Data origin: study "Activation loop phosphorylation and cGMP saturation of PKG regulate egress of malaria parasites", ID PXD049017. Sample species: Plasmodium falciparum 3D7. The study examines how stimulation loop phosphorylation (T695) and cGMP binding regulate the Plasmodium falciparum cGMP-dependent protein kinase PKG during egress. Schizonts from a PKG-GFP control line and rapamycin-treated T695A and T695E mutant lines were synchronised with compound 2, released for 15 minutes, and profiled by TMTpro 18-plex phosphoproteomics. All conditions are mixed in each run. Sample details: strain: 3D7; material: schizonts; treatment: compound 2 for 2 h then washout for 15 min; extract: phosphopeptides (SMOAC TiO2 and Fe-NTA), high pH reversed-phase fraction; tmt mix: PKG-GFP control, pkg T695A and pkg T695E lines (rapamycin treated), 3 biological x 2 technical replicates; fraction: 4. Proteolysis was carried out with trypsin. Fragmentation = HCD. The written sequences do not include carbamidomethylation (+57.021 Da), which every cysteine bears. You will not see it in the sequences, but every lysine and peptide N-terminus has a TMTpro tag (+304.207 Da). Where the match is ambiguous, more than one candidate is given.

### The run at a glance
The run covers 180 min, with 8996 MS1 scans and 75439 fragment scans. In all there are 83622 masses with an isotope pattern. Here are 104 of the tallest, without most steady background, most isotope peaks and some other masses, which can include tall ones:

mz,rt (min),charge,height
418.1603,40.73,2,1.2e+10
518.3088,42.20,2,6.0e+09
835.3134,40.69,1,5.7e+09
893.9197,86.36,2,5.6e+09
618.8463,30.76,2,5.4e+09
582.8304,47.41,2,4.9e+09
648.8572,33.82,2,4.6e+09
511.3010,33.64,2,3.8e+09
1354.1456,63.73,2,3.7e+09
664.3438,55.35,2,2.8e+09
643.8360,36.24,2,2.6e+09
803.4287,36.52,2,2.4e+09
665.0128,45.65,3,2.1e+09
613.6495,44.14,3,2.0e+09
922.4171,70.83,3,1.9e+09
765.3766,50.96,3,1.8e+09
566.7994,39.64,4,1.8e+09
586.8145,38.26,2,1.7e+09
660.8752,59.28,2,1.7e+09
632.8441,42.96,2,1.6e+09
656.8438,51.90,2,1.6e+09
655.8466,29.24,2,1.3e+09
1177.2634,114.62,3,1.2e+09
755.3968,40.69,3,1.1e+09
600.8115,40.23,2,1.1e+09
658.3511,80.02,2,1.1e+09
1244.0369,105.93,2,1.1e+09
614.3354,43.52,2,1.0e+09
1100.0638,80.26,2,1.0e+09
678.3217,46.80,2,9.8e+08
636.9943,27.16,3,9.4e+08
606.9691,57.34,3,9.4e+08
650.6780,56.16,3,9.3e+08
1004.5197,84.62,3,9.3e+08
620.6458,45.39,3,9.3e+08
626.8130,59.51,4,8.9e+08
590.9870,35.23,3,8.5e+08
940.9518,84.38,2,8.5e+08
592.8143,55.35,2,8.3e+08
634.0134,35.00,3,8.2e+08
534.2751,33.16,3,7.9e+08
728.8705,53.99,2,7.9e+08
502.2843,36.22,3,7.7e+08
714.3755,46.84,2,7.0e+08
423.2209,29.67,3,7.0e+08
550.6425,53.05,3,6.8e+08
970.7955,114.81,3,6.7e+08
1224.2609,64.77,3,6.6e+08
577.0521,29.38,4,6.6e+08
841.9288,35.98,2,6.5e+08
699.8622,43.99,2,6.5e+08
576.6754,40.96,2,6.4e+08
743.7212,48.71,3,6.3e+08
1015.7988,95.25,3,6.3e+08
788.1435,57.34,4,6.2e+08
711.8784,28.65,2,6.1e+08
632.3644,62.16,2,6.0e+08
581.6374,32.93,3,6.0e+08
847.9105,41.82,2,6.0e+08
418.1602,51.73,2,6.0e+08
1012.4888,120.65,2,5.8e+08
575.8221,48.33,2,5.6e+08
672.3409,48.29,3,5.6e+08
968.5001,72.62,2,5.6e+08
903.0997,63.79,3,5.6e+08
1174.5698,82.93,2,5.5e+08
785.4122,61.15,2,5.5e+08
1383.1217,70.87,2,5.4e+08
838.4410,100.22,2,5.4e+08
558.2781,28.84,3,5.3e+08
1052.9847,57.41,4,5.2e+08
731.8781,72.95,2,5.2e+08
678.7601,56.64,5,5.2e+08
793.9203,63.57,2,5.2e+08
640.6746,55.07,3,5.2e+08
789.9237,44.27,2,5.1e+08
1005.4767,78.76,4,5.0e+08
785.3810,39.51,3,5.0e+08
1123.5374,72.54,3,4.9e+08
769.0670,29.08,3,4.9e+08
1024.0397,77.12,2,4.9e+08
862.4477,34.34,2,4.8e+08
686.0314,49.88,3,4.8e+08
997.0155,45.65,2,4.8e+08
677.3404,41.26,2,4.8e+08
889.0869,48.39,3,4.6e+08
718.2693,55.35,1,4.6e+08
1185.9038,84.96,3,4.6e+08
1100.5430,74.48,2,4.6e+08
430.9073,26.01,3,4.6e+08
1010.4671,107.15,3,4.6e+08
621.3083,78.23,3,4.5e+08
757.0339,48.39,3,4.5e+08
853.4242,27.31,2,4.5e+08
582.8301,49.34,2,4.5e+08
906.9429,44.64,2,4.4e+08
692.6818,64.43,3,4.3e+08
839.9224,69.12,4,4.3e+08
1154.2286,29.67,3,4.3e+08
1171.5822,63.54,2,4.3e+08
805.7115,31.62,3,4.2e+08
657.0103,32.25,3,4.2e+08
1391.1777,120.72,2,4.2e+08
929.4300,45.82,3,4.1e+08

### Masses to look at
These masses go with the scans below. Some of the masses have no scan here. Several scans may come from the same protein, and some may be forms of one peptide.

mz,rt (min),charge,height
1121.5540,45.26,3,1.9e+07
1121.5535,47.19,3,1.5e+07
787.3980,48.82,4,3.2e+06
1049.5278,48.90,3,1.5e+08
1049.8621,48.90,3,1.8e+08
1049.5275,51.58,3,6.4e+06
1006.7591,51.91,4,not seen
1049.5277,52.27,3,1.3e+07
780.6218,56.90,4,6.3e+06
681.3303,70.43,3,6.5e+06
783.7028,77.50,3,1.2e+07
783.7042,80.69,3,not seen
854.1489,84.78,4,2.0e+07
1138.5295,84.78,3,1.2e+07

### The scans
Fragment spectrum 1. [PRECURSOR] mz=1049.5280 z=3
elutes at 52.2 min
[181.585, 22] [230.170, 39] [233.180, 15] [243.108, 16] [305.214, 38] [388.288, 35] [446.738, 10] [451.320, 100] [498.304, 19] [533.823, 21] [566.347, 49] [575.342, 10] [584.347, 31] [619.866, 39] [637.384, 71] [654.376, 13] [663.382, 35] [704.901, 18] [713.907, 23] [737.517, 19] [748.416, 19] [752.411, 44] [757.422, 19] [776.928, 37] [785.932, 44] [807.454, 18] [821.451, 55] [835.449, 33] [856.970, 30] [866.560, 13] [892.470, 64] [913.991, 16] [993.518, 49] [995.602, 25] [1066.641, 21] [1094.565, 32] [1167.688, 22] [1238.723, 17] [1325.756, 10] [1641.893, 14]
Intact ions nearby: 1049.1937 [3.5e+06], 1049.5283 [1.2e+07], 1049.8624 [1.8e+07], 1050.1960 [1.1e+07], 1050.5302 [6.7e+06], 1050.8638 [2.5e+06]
Explained peaks:
ion	m/z
y1+ +K	451.320
y2+ +D	566.347
y3+ +A	637.384
y4+ +D	752.411
b1+ +K	737.517
b2+ +E	866.560
b3+ +E	995.602
b3++	498.304
b4+ +A	1066.641
b4++	533.823
b5+ +T	1167.688
b5++	584.347
b6+ +A	1238.723
b6++	619.866
b7+ +S	1325.756
b7++	663.382
b8++ +T	713.907
b9++ +S	757.422
b10++ +G	785.932
b11+ +A	1641.893
b11++	821.451
b12++ +A	856.970
b13++ +N	913.991
y5-H3PO4+	835.449
y6-H3PO4+	892.470
y6-H3PO4++	446.738
y7-H3PO4+	993.518
y8-H3PO4+	1094.565
b5-H2O++	575.342
b7-H2O++	654.376
b8-H2O++	704.901
b9-H2O++	748.416
b10-H2O++	776.928
int(NQ)	243.108
whole tag	305.214
Potential peptides:
1. KEEATASTSGAANQTTGT(ph)DADK [firm, 99%]
Source protein: Polyadenylate-binding protein (PF3D7_1224300, Q8I5H4)

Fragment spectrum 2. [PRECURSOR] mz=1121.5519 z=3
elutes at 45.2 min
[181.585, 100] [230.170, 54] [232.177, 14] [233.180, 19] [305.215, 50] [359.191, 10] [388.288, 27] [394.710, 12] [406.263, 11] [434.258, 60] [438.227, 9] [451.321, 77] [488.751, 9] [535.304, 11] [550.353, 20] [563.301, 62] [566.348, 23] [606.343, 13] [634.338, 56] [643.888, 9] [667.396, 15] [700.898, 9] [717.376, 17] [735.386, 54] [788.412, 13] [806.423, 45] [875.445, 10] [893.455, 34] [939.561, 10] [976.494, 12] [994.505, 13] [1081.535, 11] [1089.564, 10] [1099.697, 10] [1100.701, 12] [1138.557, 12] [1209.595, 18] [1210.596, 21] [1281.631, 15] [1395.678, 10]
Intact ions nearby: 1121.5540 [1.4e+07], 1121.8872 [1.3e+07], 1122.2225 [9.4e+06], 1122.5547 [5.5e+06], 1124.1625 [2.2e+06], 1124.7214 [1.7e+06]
Explained peaks:
ion	m/z
y1+ +K	451.321
y2+ +D	566.348
y3+ +T	667.396
y4+ +K	1099.697
y4++	550.353
y7++ +DAD	700.898
b1+ +E	434.258
b2+ +E	563.301
b3+ +A	634.338
b4+ +T	735.386
b5+ +A	806.423
b6+ +S	893.455
b7+ +T	994.505
b8+ +S	1081.535
b9+ +G	1138.557
b10+ +A	1209.595
b4-H2O+	717.376
b5-H2O+	788.412
b6-H2O+	875.445
b7-H2O+	976.494
a1+	406.263
a2+	535.304
a3+	606.343
whole tag	305.215
y4+ isotope	1100.701
b10+ isotope	1210.596
Potential peptides:
1. EEATASTSGAANQTTGT(ph)DADKTDK [speculative, 35%]
2. EEATASTSGAANQT(ph)TGTDADKTDK [speculative, 30%]
3. EEATASTSGAANQTT(ph)GTDADKTDK [speculative, 30%]
The doubt is over which residue is modified.
Source protein: Polyadenylate-binding protein (PF3D7_1224300, Q8I5H4)

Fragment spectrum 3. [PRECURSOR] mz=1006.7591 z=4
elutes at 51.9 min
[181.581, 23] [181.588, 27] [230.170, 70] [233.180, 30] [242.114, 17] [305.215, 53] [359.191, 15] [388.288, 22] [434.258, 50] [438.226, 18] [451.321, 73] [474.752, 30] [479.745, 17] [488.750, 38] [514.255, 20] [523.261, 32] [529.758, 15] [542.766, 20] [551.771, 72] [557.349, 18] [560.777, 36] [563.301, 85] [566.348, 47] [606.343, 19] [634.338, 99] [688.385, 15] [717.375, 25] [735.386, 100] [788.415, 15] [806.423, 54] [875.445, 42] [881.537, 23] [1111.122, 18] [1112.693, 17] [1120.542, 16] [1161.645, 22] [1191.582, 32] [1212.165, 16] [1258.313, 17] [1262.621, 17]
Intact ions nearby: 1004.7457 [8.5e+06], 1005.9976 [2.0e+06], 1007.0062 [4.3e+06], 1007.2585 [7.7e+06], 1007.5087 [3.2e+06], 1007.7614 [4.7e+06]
Explained peaks:
ion	m/z
y1+ +K	451.321
y2+ +D	566.348
y4+ +KN	1112.693
b1+ +E	434.258
b2+ +E	563.301
b3+ +A	634.338
b4+ +T	735.386
b5+ +A	806.423
b4-H2O+	717.375
b5-H2O+	788.415
b6-H3PO4+	875.445
b9-H3PO4+	1120.542
b10-H3PO4+	1191.582
b11-H3PO4+	1262.621
a3+	606.343
whole tag	305.215
Potential peptides:
1. EEATAS(ph)TSGAANQTTGTDADKTDKNDK [fair, 65%]
2. EEATASTS(ph)GAANQTTGTDADKTDKNDK [speculative, 15%]
3. EEATAST(ph)SGAANQTTGTDADKTDKNDK [speculative, 5%]
The doubt is over which residue is modified.
Source protein: Polyadenylate-binding protein (PF3D7_1224300, Q8I5H4)

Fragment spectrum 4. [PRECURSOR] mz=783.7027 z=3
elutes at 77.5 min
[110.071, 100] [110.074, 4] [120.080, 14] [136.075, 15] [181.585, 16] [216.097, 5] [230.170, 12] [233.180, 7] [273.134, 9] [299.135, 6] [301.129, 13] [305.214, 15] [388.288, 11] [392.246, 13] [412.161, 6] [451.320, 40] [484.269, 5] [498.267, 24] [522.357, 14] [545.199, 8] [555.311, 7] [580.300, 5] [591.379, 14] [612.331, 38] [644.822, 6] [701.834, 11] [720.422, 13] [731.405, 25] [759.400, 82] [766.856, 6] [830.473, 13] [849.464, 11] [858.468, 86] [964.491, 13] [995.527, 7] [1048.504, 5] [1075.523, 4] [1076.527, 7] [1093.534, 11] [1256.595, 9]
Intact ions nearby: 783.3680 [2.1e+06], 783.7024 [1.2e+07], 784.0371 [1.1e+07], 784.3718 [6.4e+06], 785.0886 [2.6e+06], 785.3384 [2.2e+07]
Explained peaks:
ion	m/z
y1+ +K	451.320
y2+ +A	522.357
b1+ +S	392.246
b2+ +Y	555.311
b3+ +G	612.331
b4+ +F	759.400
b5+ +V	858.468
b6+ +H	995.527
b6++	498.267
b9++ +YED	701.834
y3-H3PO4+	591.379
y4-H3PO4+	720.422
y5-H3PO4+	849.464
y6-H3PO4+	964.491
y7-H3PO4+	1093.534
y8-H3PO4+	1256.595
a4+	731.405
a5+	830.473
int(HY-CO)	273.134
int(HY)	301.129
int(HYED)	545.199
imm H	110.071
imm F	120.080
imm Y	136.075
whole tag	305.214
Potential peptides:
1. SYGFVHYEDEES(ph)AK [firm, 99%]
Source protein: Polyadenylate-binding protein (PF3D7_1224300, Q8I5H4)

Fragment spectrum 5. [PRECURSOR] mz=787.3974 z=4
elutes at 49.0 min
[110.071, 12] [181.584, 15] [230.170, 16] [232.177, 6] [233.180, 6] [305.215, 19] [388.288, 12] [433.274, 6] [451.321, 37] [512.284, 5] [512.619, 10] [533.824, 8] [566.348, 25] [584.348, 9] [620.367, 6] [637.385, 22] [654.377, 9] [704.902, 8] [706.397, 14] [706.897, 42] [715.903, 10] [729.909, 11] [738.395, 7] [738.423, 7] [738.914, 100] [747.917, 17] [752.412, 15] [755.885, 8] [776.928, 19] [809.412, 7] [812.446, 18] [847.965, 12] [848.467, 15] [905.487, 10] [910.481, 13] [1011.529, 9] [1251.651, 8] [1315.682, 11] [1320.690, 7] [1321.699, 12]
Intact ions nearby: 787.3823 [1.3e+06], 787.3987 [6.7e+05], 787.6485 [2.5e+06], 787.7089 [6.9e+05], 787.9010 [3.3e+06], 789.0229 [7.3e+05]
The same neutral mass as scan 1, in a different charge state, but 3 min earlier. A modification may sit on another residue here, which would move the fragments between the two sites. Recurring here: that scan's b4++, b5++, y1+, y2+, y3+ and y4+.
Explained peaks:
ion	m/z
y1+ +K	451.321
y2+ +D	566.348
y3+ +A	637.385
y4+ +D	752.412
y6+ +GT	910.481
y7+ +T	1011.529
b4++	533.824
b5++ +T	584.348
b7-H3PO4++	654.377
b8-H3PO4++	704.902
b10-H3PO4++	776.928
b11-H3PO4++	812.446
b12-H3PO4++	847.965
whole tag	305.215
b12-H3PO4++ isotope	848.467
Potential peptides:
1. KEEATAS(ph)TSGAANQTTGTDADK [good, 90%]
2. KEEAT(ph)ASTSGAANQTTGTDADK [speculative, 5%]
The doubt is over which residue is modified.
Source protein: Polyadenylate-binding protein (PF3D7_1224300, Q8I5H4)

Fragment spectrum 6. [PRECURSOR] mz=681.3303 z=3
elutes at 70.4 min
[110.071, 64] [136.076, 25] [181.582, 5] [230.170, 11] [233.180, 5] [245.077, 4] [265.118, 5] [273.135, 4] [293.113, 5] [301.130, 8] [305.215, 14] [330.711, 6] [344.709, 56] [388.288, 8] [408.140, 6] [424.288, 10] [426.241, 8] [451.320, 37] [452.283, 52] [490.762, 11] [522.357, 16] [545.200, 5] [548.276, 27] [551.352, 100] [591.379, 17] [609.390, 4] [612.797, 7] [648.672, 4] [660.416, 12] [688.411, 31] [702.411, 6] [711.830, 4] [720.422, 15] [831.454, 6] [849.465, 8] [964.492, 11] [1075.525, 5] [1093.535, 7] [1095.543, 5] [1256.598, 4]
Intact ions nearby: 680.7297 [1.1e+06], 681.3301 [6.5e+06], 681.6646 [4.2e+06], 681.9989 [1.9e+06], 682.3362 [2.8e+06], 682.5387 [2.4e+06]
Compared with scan 4, this peptide measures about 307.12 Da lighter. Recurring here: that scan's y1+ and y2+. Moved by the same mass, divided by the ion's charge: that scan's b4+ to 452.283 (b1+ here), b5+ to 551.352 (b2+ here), b6+ to 688.411 (b3+ here), b6++ to 344.709 (b3++ here), b9++ to 548.276 (b6++ here).
Explained peaks:
ion	m/z
y1+ +K	451.320
y2+ +A	522.357
b1+ +F	452.283
b2+ +V	551.352
b3+ +H	688.411
b3++	344.709
b4++ +Y	426.241
b5++ +E	490.762
b6+ +D	1095.543
b6++	548.276
b7++ +E	612.797
y3-H3PO4+	591.379
y4-H3PO4+	720.422
y5-H3PO4+	849.465
y6-H3PO4+	964.492
y7-H3PO4+	1093.535
y8-H3PO4+	1256.598
b9-H3PO4++	711.830
a1+	424.288
a3+	660.416
precursor-H3PO4+++	648.672
int(ED)	245.077
int(YE-CO)	265.118
int(HY-CO)	273.135
int(YE)	293.113
int(HY)	301.130
int(YED)	408.140
int(HYED)	545.200
imm H	110.071
imm Y	136.076
whole tag	305.215
Potential peptides:
1. FVHYEDEES(ph)AK [firm, 99%]
Source protein: Polyadenylate-binding protein (PF3D7_1224300, Q8I5H4)

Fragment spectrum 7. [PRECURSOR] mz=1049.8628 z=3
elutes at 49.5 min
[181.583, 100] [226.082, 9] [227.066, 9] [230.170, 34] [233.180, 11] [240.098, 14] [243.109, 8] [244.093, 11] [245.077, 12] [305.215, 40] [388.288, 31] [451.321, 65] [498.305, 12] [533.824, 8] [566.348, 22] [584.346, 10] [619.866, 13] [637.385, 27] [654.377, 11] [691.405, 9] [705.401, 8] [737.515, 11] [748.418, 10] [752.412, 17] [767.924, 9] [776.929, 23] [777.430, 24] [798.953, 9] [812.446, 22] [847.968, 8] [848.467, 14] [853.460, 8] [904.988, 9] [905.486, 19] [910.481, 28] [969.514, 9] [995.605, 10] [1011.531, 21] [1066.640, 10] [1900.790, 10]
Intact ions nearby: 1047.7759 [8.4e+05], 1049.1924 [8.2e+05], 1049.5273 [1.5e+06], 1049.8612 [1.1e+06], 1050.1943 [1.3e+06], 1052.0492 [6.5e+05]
Explained peaks:
ion	m/z
y1+ +K	451.321
y2+ +D	566.348
y3+ +A	637.385
y4+ +D	752.412
y5+ +T	853.460
y6+ +G	910.481
y7+ +T	1011.531
b1+ +K	737.515
b3+ +EE	995.605
b3++	498.305
b4+ +A	1066.640
b4++	533.824
b5++ +T	584.346
b6++ +A	619.866
b7-H3PO4++	654.377
b9-H3PO4++	748.418
b10-H3PO4++	776.929
b11-H3PO4++	812.446
b12-H3PO4++	847.968
b13-H3PO4++	904.988
int(NQ)	243.109
whole tag	305.215
b10-H3PO4++ isotope	777.430
b12-H3PO4++ isotope	848.467
b13-H3PO4++ isotope	905.486
Potential peptides:
1. KEEATAS(ph)TSGAANQTTGTDADK as its M+1 isotope [good, 90%]
2. KEEATASTS(ph)GAANQTTGTDADK as its M+1 isotope [speculative, 5%]
The doubt is over which residue is modified.
Source protein: Polyadenylate-binding protein (PF3D7_1224300, Q8I5H4)

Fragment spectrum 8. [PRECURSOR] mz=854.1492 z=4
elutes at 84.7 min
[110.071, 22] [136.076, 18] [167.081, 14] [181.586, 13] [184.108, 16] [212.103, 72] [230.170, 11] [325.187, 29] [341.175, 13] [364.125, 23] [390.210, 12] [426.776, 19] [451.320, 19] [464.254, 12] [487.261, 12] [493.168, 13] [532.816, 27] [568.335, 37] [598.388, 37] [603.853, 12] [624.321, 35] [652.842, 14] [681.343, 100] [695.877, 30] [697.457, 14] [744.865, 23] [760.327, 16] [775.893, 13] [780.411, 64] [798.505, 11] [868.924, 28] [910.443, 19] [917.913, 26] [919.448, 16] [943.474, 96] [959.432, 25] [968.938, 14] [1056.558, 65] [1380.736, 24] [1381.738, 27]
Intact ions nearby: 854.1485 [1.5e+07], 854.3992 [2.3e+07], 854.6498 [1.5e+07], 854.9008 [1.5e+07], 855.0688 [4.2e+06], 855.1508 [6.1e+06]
Explained peaks:
ion	m/z
y3+ +QSR	390.210
y5+ +PH	624.321
y6+ +G	681.343
y6++	341.175
y7+ +V	780.411
y8+ +Y	943.474
y9+ +L	1056.558
y12+ +PNI	1380.736
b2++ +KD	426.776
b6++	652.842
b4-H3PO4++	532.816
b5-H3PO4++	568.335
b6-H3PO4++	603.853
b8-H3PO4++	744.865
b11-H3PO4++	917.913
int(PN-CO)	184.108
int(PN)	212.103
int(PNI)	325.187
imm H	110.071
imm Y	136.076
y12+ isotope	1381.738
Potential peptides:
1. KDET(ph)AAS(ph)DCADTPNILYVGPHQSR [good, 95%]
Source protein: Polyadenylate-binding protein (PF3D7_1224300, Q8I5H4)

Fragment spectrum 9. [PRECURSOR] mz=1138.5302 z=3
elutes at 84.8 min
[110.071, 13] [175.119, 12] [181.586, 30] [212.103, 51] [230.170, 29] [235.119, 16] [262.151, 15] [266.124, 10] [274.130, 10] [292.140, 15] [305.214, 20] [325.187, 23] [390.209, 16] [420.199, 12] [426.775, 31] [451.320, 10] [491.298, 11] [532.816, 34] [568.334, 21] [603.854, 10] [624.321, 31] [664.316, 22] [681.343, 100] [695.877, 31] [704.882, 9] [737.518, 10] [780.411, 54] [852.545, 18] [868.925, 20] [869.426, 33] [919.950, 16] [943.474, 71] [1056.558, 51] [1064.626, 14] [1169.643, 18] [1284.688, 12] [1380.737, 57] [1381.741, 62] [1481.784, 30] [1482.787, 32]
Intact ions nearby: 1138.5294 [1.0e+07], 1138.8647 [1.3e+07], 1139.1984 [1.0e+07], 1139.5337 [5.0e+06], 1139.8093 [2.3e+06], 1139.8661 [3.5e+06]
Same neutral mass as scan 8, at another charge and at about the same time. A modification may sit on another residue here, which would move the fragments between the two sites. Recurring here: scan 8's b2++, y3+, y5+, y6+, y7+, y8+, y9+ and y12+.
Explained peaks:
ion	m/z
y1+ +R	175.119
y2+ +S	262.151
y3+ +Q	390.209
y5+ +PH	624.321
y6+ +G	681.343
y7+ +V	780.411
y8+ +Y	943.474
y9+ +L	1056.558
y10+ +I	1169.643
y12+ +PN	1380.737
b1+ +K	737.518
b2+ +D	852.545
b2++	426.775
b3++ +E	491.298
y6-NH3+	664.316
b4-H3PO4+	1064.626
b4-H3PO4++	532.816
b5-H3PO4++	568.334
b6-H3PO4++	603.854
b8-H3PO4++	704.882
int(PN)	212.103
int(PH)	235.119
int(HQ)	266.124
int(GPH)	292.140
int(PNI)	325.187
int(GPHQ)	420.199
imm H	110.071
whole tag	305.214
y12+ isotope	1381.741
Potential peptides:
1. KDET(ph)AASDCADT(ph)PNILYVGPHQSR [fair, 70%]
2. KDET(ph)AAS(ph)DCADTPNILYVGPHQSR [speculative, 25%]
The doubt is over which residue is modified.
Source protein: Polyadenylate-binding protein (PF3D7_1224300, Q8I5H4)

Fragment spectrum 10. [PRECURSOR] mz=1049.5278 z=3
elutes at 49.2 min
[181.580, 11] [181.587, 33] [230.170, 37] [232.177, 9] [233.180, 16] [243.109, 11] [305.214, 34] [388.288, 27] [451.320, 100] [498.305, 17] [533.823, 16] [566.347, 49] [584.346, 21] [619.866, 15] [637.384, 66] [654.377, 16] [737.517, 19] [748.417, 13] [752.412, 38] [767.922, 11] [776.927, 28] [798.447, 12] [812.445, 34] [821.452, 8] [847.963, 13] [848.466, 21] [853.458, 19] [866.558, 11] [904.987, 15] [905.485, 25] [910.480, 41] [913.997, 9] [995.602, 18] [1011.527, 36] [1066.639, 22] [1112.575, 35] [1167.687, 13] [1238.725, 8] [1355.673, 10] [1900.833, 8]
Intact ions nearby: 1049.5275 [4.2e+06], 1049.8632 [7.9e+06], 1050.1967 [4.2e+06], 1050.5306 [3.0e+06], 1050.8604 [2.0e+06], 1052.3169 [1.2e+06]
Same precursor as scan 1, but 3 min earlier. A modification may sit on another residue here, which would move the fragments between the two sites. The peaks in common include scan 1's b5+, b5++, b6+, b6++, y1+, y2+, y3+ and y4+.
Explained peaks:
ion	m/z
y1+ +K	451.320
y2+ +D	566.347
y3+ +A	637.384
y4+ +D	752.412
y5+ +T	853.458
y6+ +G	910.480
y7+ +T	1011.527
y8+ +T	1112.575
b1+ +K	737.517
b2+ +E	866.558
b3+ +E	995.602
b3++	498.305
b4+ +A	1066.639
b4++	533.823
b5+ +T	1167.687
b5++	584.346
b6+ +A	1238.725
b6++	619.866
b7-H3PO4++	654.377
b9-H3PO4++	748.417
b10-H3PO4++	776.927
b11-H3PO4++	812.445
b12-H3PO4++	847.963
b13-H3PO4++	904.987
int(NQ)	243.109
whole tag	305.214
b12-H3PO4++ isotope	848.466
b13-H3PO4++ isotope	905.485
Potential peptides:
1. KEEATAS(ph)TSGAANQTTGTDADK [good, 90%]
2. KEEATASTS(ph)GAANQTTGTDADK [speculative, 5%]
The doubt is over which residue is modified.
Source protein: Polyadenylate-binding protein (PF3D7_1224300, Q8I5H4)

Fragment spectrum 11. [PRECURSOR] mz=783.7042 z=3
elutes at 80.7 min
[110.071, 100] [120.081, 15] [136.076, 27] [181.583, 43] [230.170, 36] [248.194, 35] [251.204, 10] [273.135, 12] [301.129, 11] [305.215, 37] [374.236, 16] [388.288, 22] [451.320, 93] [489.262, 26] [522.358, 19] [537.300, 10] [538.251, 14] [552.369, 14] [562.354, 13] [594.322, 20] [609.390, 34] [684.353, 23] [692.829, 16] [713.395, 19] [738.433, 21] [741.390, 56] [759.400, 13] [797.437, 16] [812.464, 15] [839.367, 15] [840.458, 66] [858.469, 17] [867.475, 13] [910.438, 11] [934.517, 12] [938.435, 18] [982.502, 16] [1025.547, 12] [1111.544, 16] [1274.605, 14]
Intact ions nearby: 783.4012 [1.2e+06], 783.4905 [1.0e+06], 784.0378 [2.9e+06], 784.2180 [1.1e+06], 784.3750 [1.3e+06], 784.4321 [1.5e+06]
Explained peaks:
ion	m/z
y1+ +K	451.320
y2+ +A	522.358
y3+ +S	609.390
y4+ +E	738.433
y5+ +E	867.475
y6+ +D	982.502
y7+ +E	1111.544
y8+ +Y	1274.605
b4+	839.367
b5+ +V	938.435
b6++ +H	538.251
b2-H3PO4+	537.300
b3-H3PO4+	594.322
b4-H3PO4+	741.390
b5-H3PO4+	840.458
b6-H3PO4++	489.262
b9-H3PO4++	692.829
a5+	910.438
int(HY-CO)	273.135
int(HY)	301.129
imm H	110.071
imm F	120.081
imm Y	136.076
whole tag	305.215
Potential peptides:
1. S(ph)YGFVHYEDEESAK [firm, 99%]
Source protein: Polyadenylate-binding protein (PF3D7_1224300, Q8I5H4)

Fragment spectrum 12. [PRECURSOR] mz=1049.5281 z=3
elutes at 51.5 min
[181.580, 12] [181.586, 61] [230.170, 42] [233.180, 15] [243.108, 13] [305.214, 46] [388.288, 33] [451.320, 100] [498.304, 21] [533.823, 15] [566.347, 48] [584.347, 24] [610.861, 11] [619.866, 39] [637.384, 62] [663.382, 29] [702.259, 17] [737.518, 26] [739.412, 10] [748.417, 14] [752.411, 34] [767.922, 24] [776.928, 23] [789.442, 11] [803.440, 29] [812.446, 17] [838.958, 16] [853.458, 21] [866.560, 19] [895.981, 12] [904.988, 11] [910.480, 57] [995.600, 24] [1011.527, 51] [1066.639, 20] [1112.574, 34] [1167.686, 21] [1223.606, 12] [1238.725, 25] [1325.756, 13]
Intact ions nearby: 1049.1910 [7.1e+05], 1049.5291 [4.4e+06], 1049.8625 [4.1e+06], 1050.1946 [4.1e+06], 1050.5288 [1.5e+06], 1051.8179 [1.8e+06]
The same precursor as scan 1. A modification may sit on another residue here, which would move the fragments between the two sites. Shared peaks include scan 1's b6+, b6++, b7+, b7++, y1+, y2+, y3+ and y4+.
Explained peaks:
ion	m/z
y1+ +K	451.320
y2+ +D	566.347
y3+ +A	637.384
y4+ +D	752.411
y5+ +T	853.458
y6+ +G	910.480
y7+ +T	1011.527
y8+ +T	1112.574
b1+ +K	737.518
b2+ +E	866.560
b3+ +E	995.600
b3++	498.304
b4+ +A	1066.639
b4++	533.823
b5+ +T	1167.686
b5++	584.347
b6+ +A	1238.725
b6++	619.866
b7+ +S	1325.756
b7++	663.382
y9-NH3+	1223.606
b6-H2O++	610.861
b9-H3PO4++	748.417
b10-H3PO4++	776.928
b11-H3PO4++	812.446
b13-H3PO4++	904.988
int(NQ)	243.108
whole tag	305.214
Potential peptides:
1. KEEATASTS(ph)GAANQTTGTDADK [fair, 75%]
2. KEEATAST(ph)SGAANQTTGTDADK [speculative, 20%]
The doubt is over which residue is modified.
Source protein: Polyadenylate-binding protein (PF3D7_1224300, Q8I5H4)

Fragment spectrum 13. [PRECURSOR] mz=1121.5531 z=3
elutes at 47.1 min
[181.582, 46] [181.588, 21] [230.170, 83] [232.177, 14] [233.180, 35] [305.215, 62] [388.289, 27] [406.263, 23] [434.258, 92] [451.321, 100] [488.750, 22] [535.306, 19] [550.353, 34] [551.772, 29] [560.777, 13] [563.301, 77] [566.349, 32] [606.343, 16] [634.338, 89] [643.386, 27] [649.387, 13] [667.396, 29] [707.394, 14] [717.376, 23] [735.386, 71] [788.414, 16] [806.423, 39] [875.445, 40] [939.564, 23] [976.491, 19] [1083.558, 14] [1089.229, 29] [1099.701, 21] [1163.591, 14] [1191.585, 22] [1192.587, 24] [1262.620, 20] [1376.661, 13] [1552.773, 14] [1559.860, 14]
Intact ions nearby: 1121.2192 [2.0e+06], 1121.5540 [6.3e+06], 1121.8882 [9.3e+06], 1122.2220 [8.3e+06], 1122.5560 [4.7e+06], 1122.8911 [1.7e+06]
Explained peaks:
ion	m/z
y1+ +K	451.321
y2+ +D	566.349
y3+ +T	667.396
y4+ +K	1099.701
y4++	550.353
y6++ +AD	643.386
b1+ +E	434.258
b2+ +E	563.301
b3+ +A	634.338
b4+ +T	735.386
b5+ +A	806.423
y3-H2O+	649.387
b4-H2O+	717.376
b5-H2O+	788.414
b6-H2O+	875.445
b7-H2O+	976.491
b10-H3PO4+	1191.585
b11-H3PO4+	1262.620
b12-H3PO4+	1376.661
a1+	406.263
a2+	535.306
a3+	606.343
a4+	707.394
whole tag	305.215
b10-H3PO4+ isotope	1192.587
Potential peptides:
1. EEATASTS(ph)GAANQTTGTDADKTDK [tentative, 45%]
2. EEATAS(ph)TSGAANQTTGTDADKTDK [speculative, 30%]
3. EEATAST(ph)SGAANQTTGTDADKTDK [speculative, 20%]
The doubt is over which residue is modified.
Source protein: Polyadenylate-binding protein (PF3D7_1224300, Q8I5H4)

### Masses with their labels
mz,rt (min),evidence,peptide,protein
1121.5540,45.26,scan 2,EEATASTSGAANQTTGT(ph)DADKTDK (site uncertain),Polyadenylate-binding protein (Q8I5H4)
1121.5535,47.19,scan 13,EEATASTS(ph)GAANQTTGTDADKTDK (site uncertain),Polyadenylate-binding protein (Q8I5H4)
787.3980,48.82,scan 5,KEEATAS(ph)TSGAANQTTGTDADK (site uncertain),Polyadenylate-binding protein (Q8I5H4)
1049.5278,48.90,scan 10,KEEATAS(ph)TSGAANQTTGTDADK (site uncertain),Polyadenylate-binding protein (Q8I5H4)
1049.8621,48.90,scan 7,KEEATAS(ph)TSGAANQTTGTDADK as its M+1 isotope (site uncertain),Polyadenylate-binding protein (Q8I5H4)
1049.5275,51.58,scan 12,KEEATASTS(ph)GAANQTTGTDADK (site uncertain),Polyadenylate-binding protein (Q8I5H4)
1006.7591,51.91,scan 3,EEATAS(ph)TSGAANQTTGTDADKTDKNDK (site uncertain),Polyadenylate-binding protein (Q8I5H4)
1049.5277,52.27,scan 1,KEEATASTSGAANQTTGT(ph)DADK,Polyadenylate-binding protein (Q8I5H4)
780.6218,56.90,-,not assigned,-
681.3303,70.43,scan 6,FVHYEDEES(ph)AK,Polyadenylate-binding protein (Q8I5H4)
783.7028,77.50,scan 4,SYGFVHYEDEES(ph)AK,Polyadenylate-binding protein (Q8I5H4)
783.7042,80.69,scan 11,S(ph)YGFVHYEDEESAK,Polyadenylate-binding protein (Q8I5H4)
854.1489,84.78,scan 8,KDET(ph)AAS(ph)DCADTPNILYVGPHQSR,Polyadenylate-binding protein (Q8I5H4)
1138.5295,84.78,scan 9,KDET(ph)AASDCADT(ph)PNILYVGPHQSR (site uncertain),Polyadenylate-binding protein (Q8I5H4)

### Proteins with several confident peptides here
- Scans 1, 2, 3, 4, 5, 6, 7, 8, 9, 10, 11, 12 and 13: 6 peptides of Polyadenylate-binding protein (PF3D7_1224300, Q8I5H4). These scans cover residues 145-158, 270-297 and 402-425 of its 875 residues.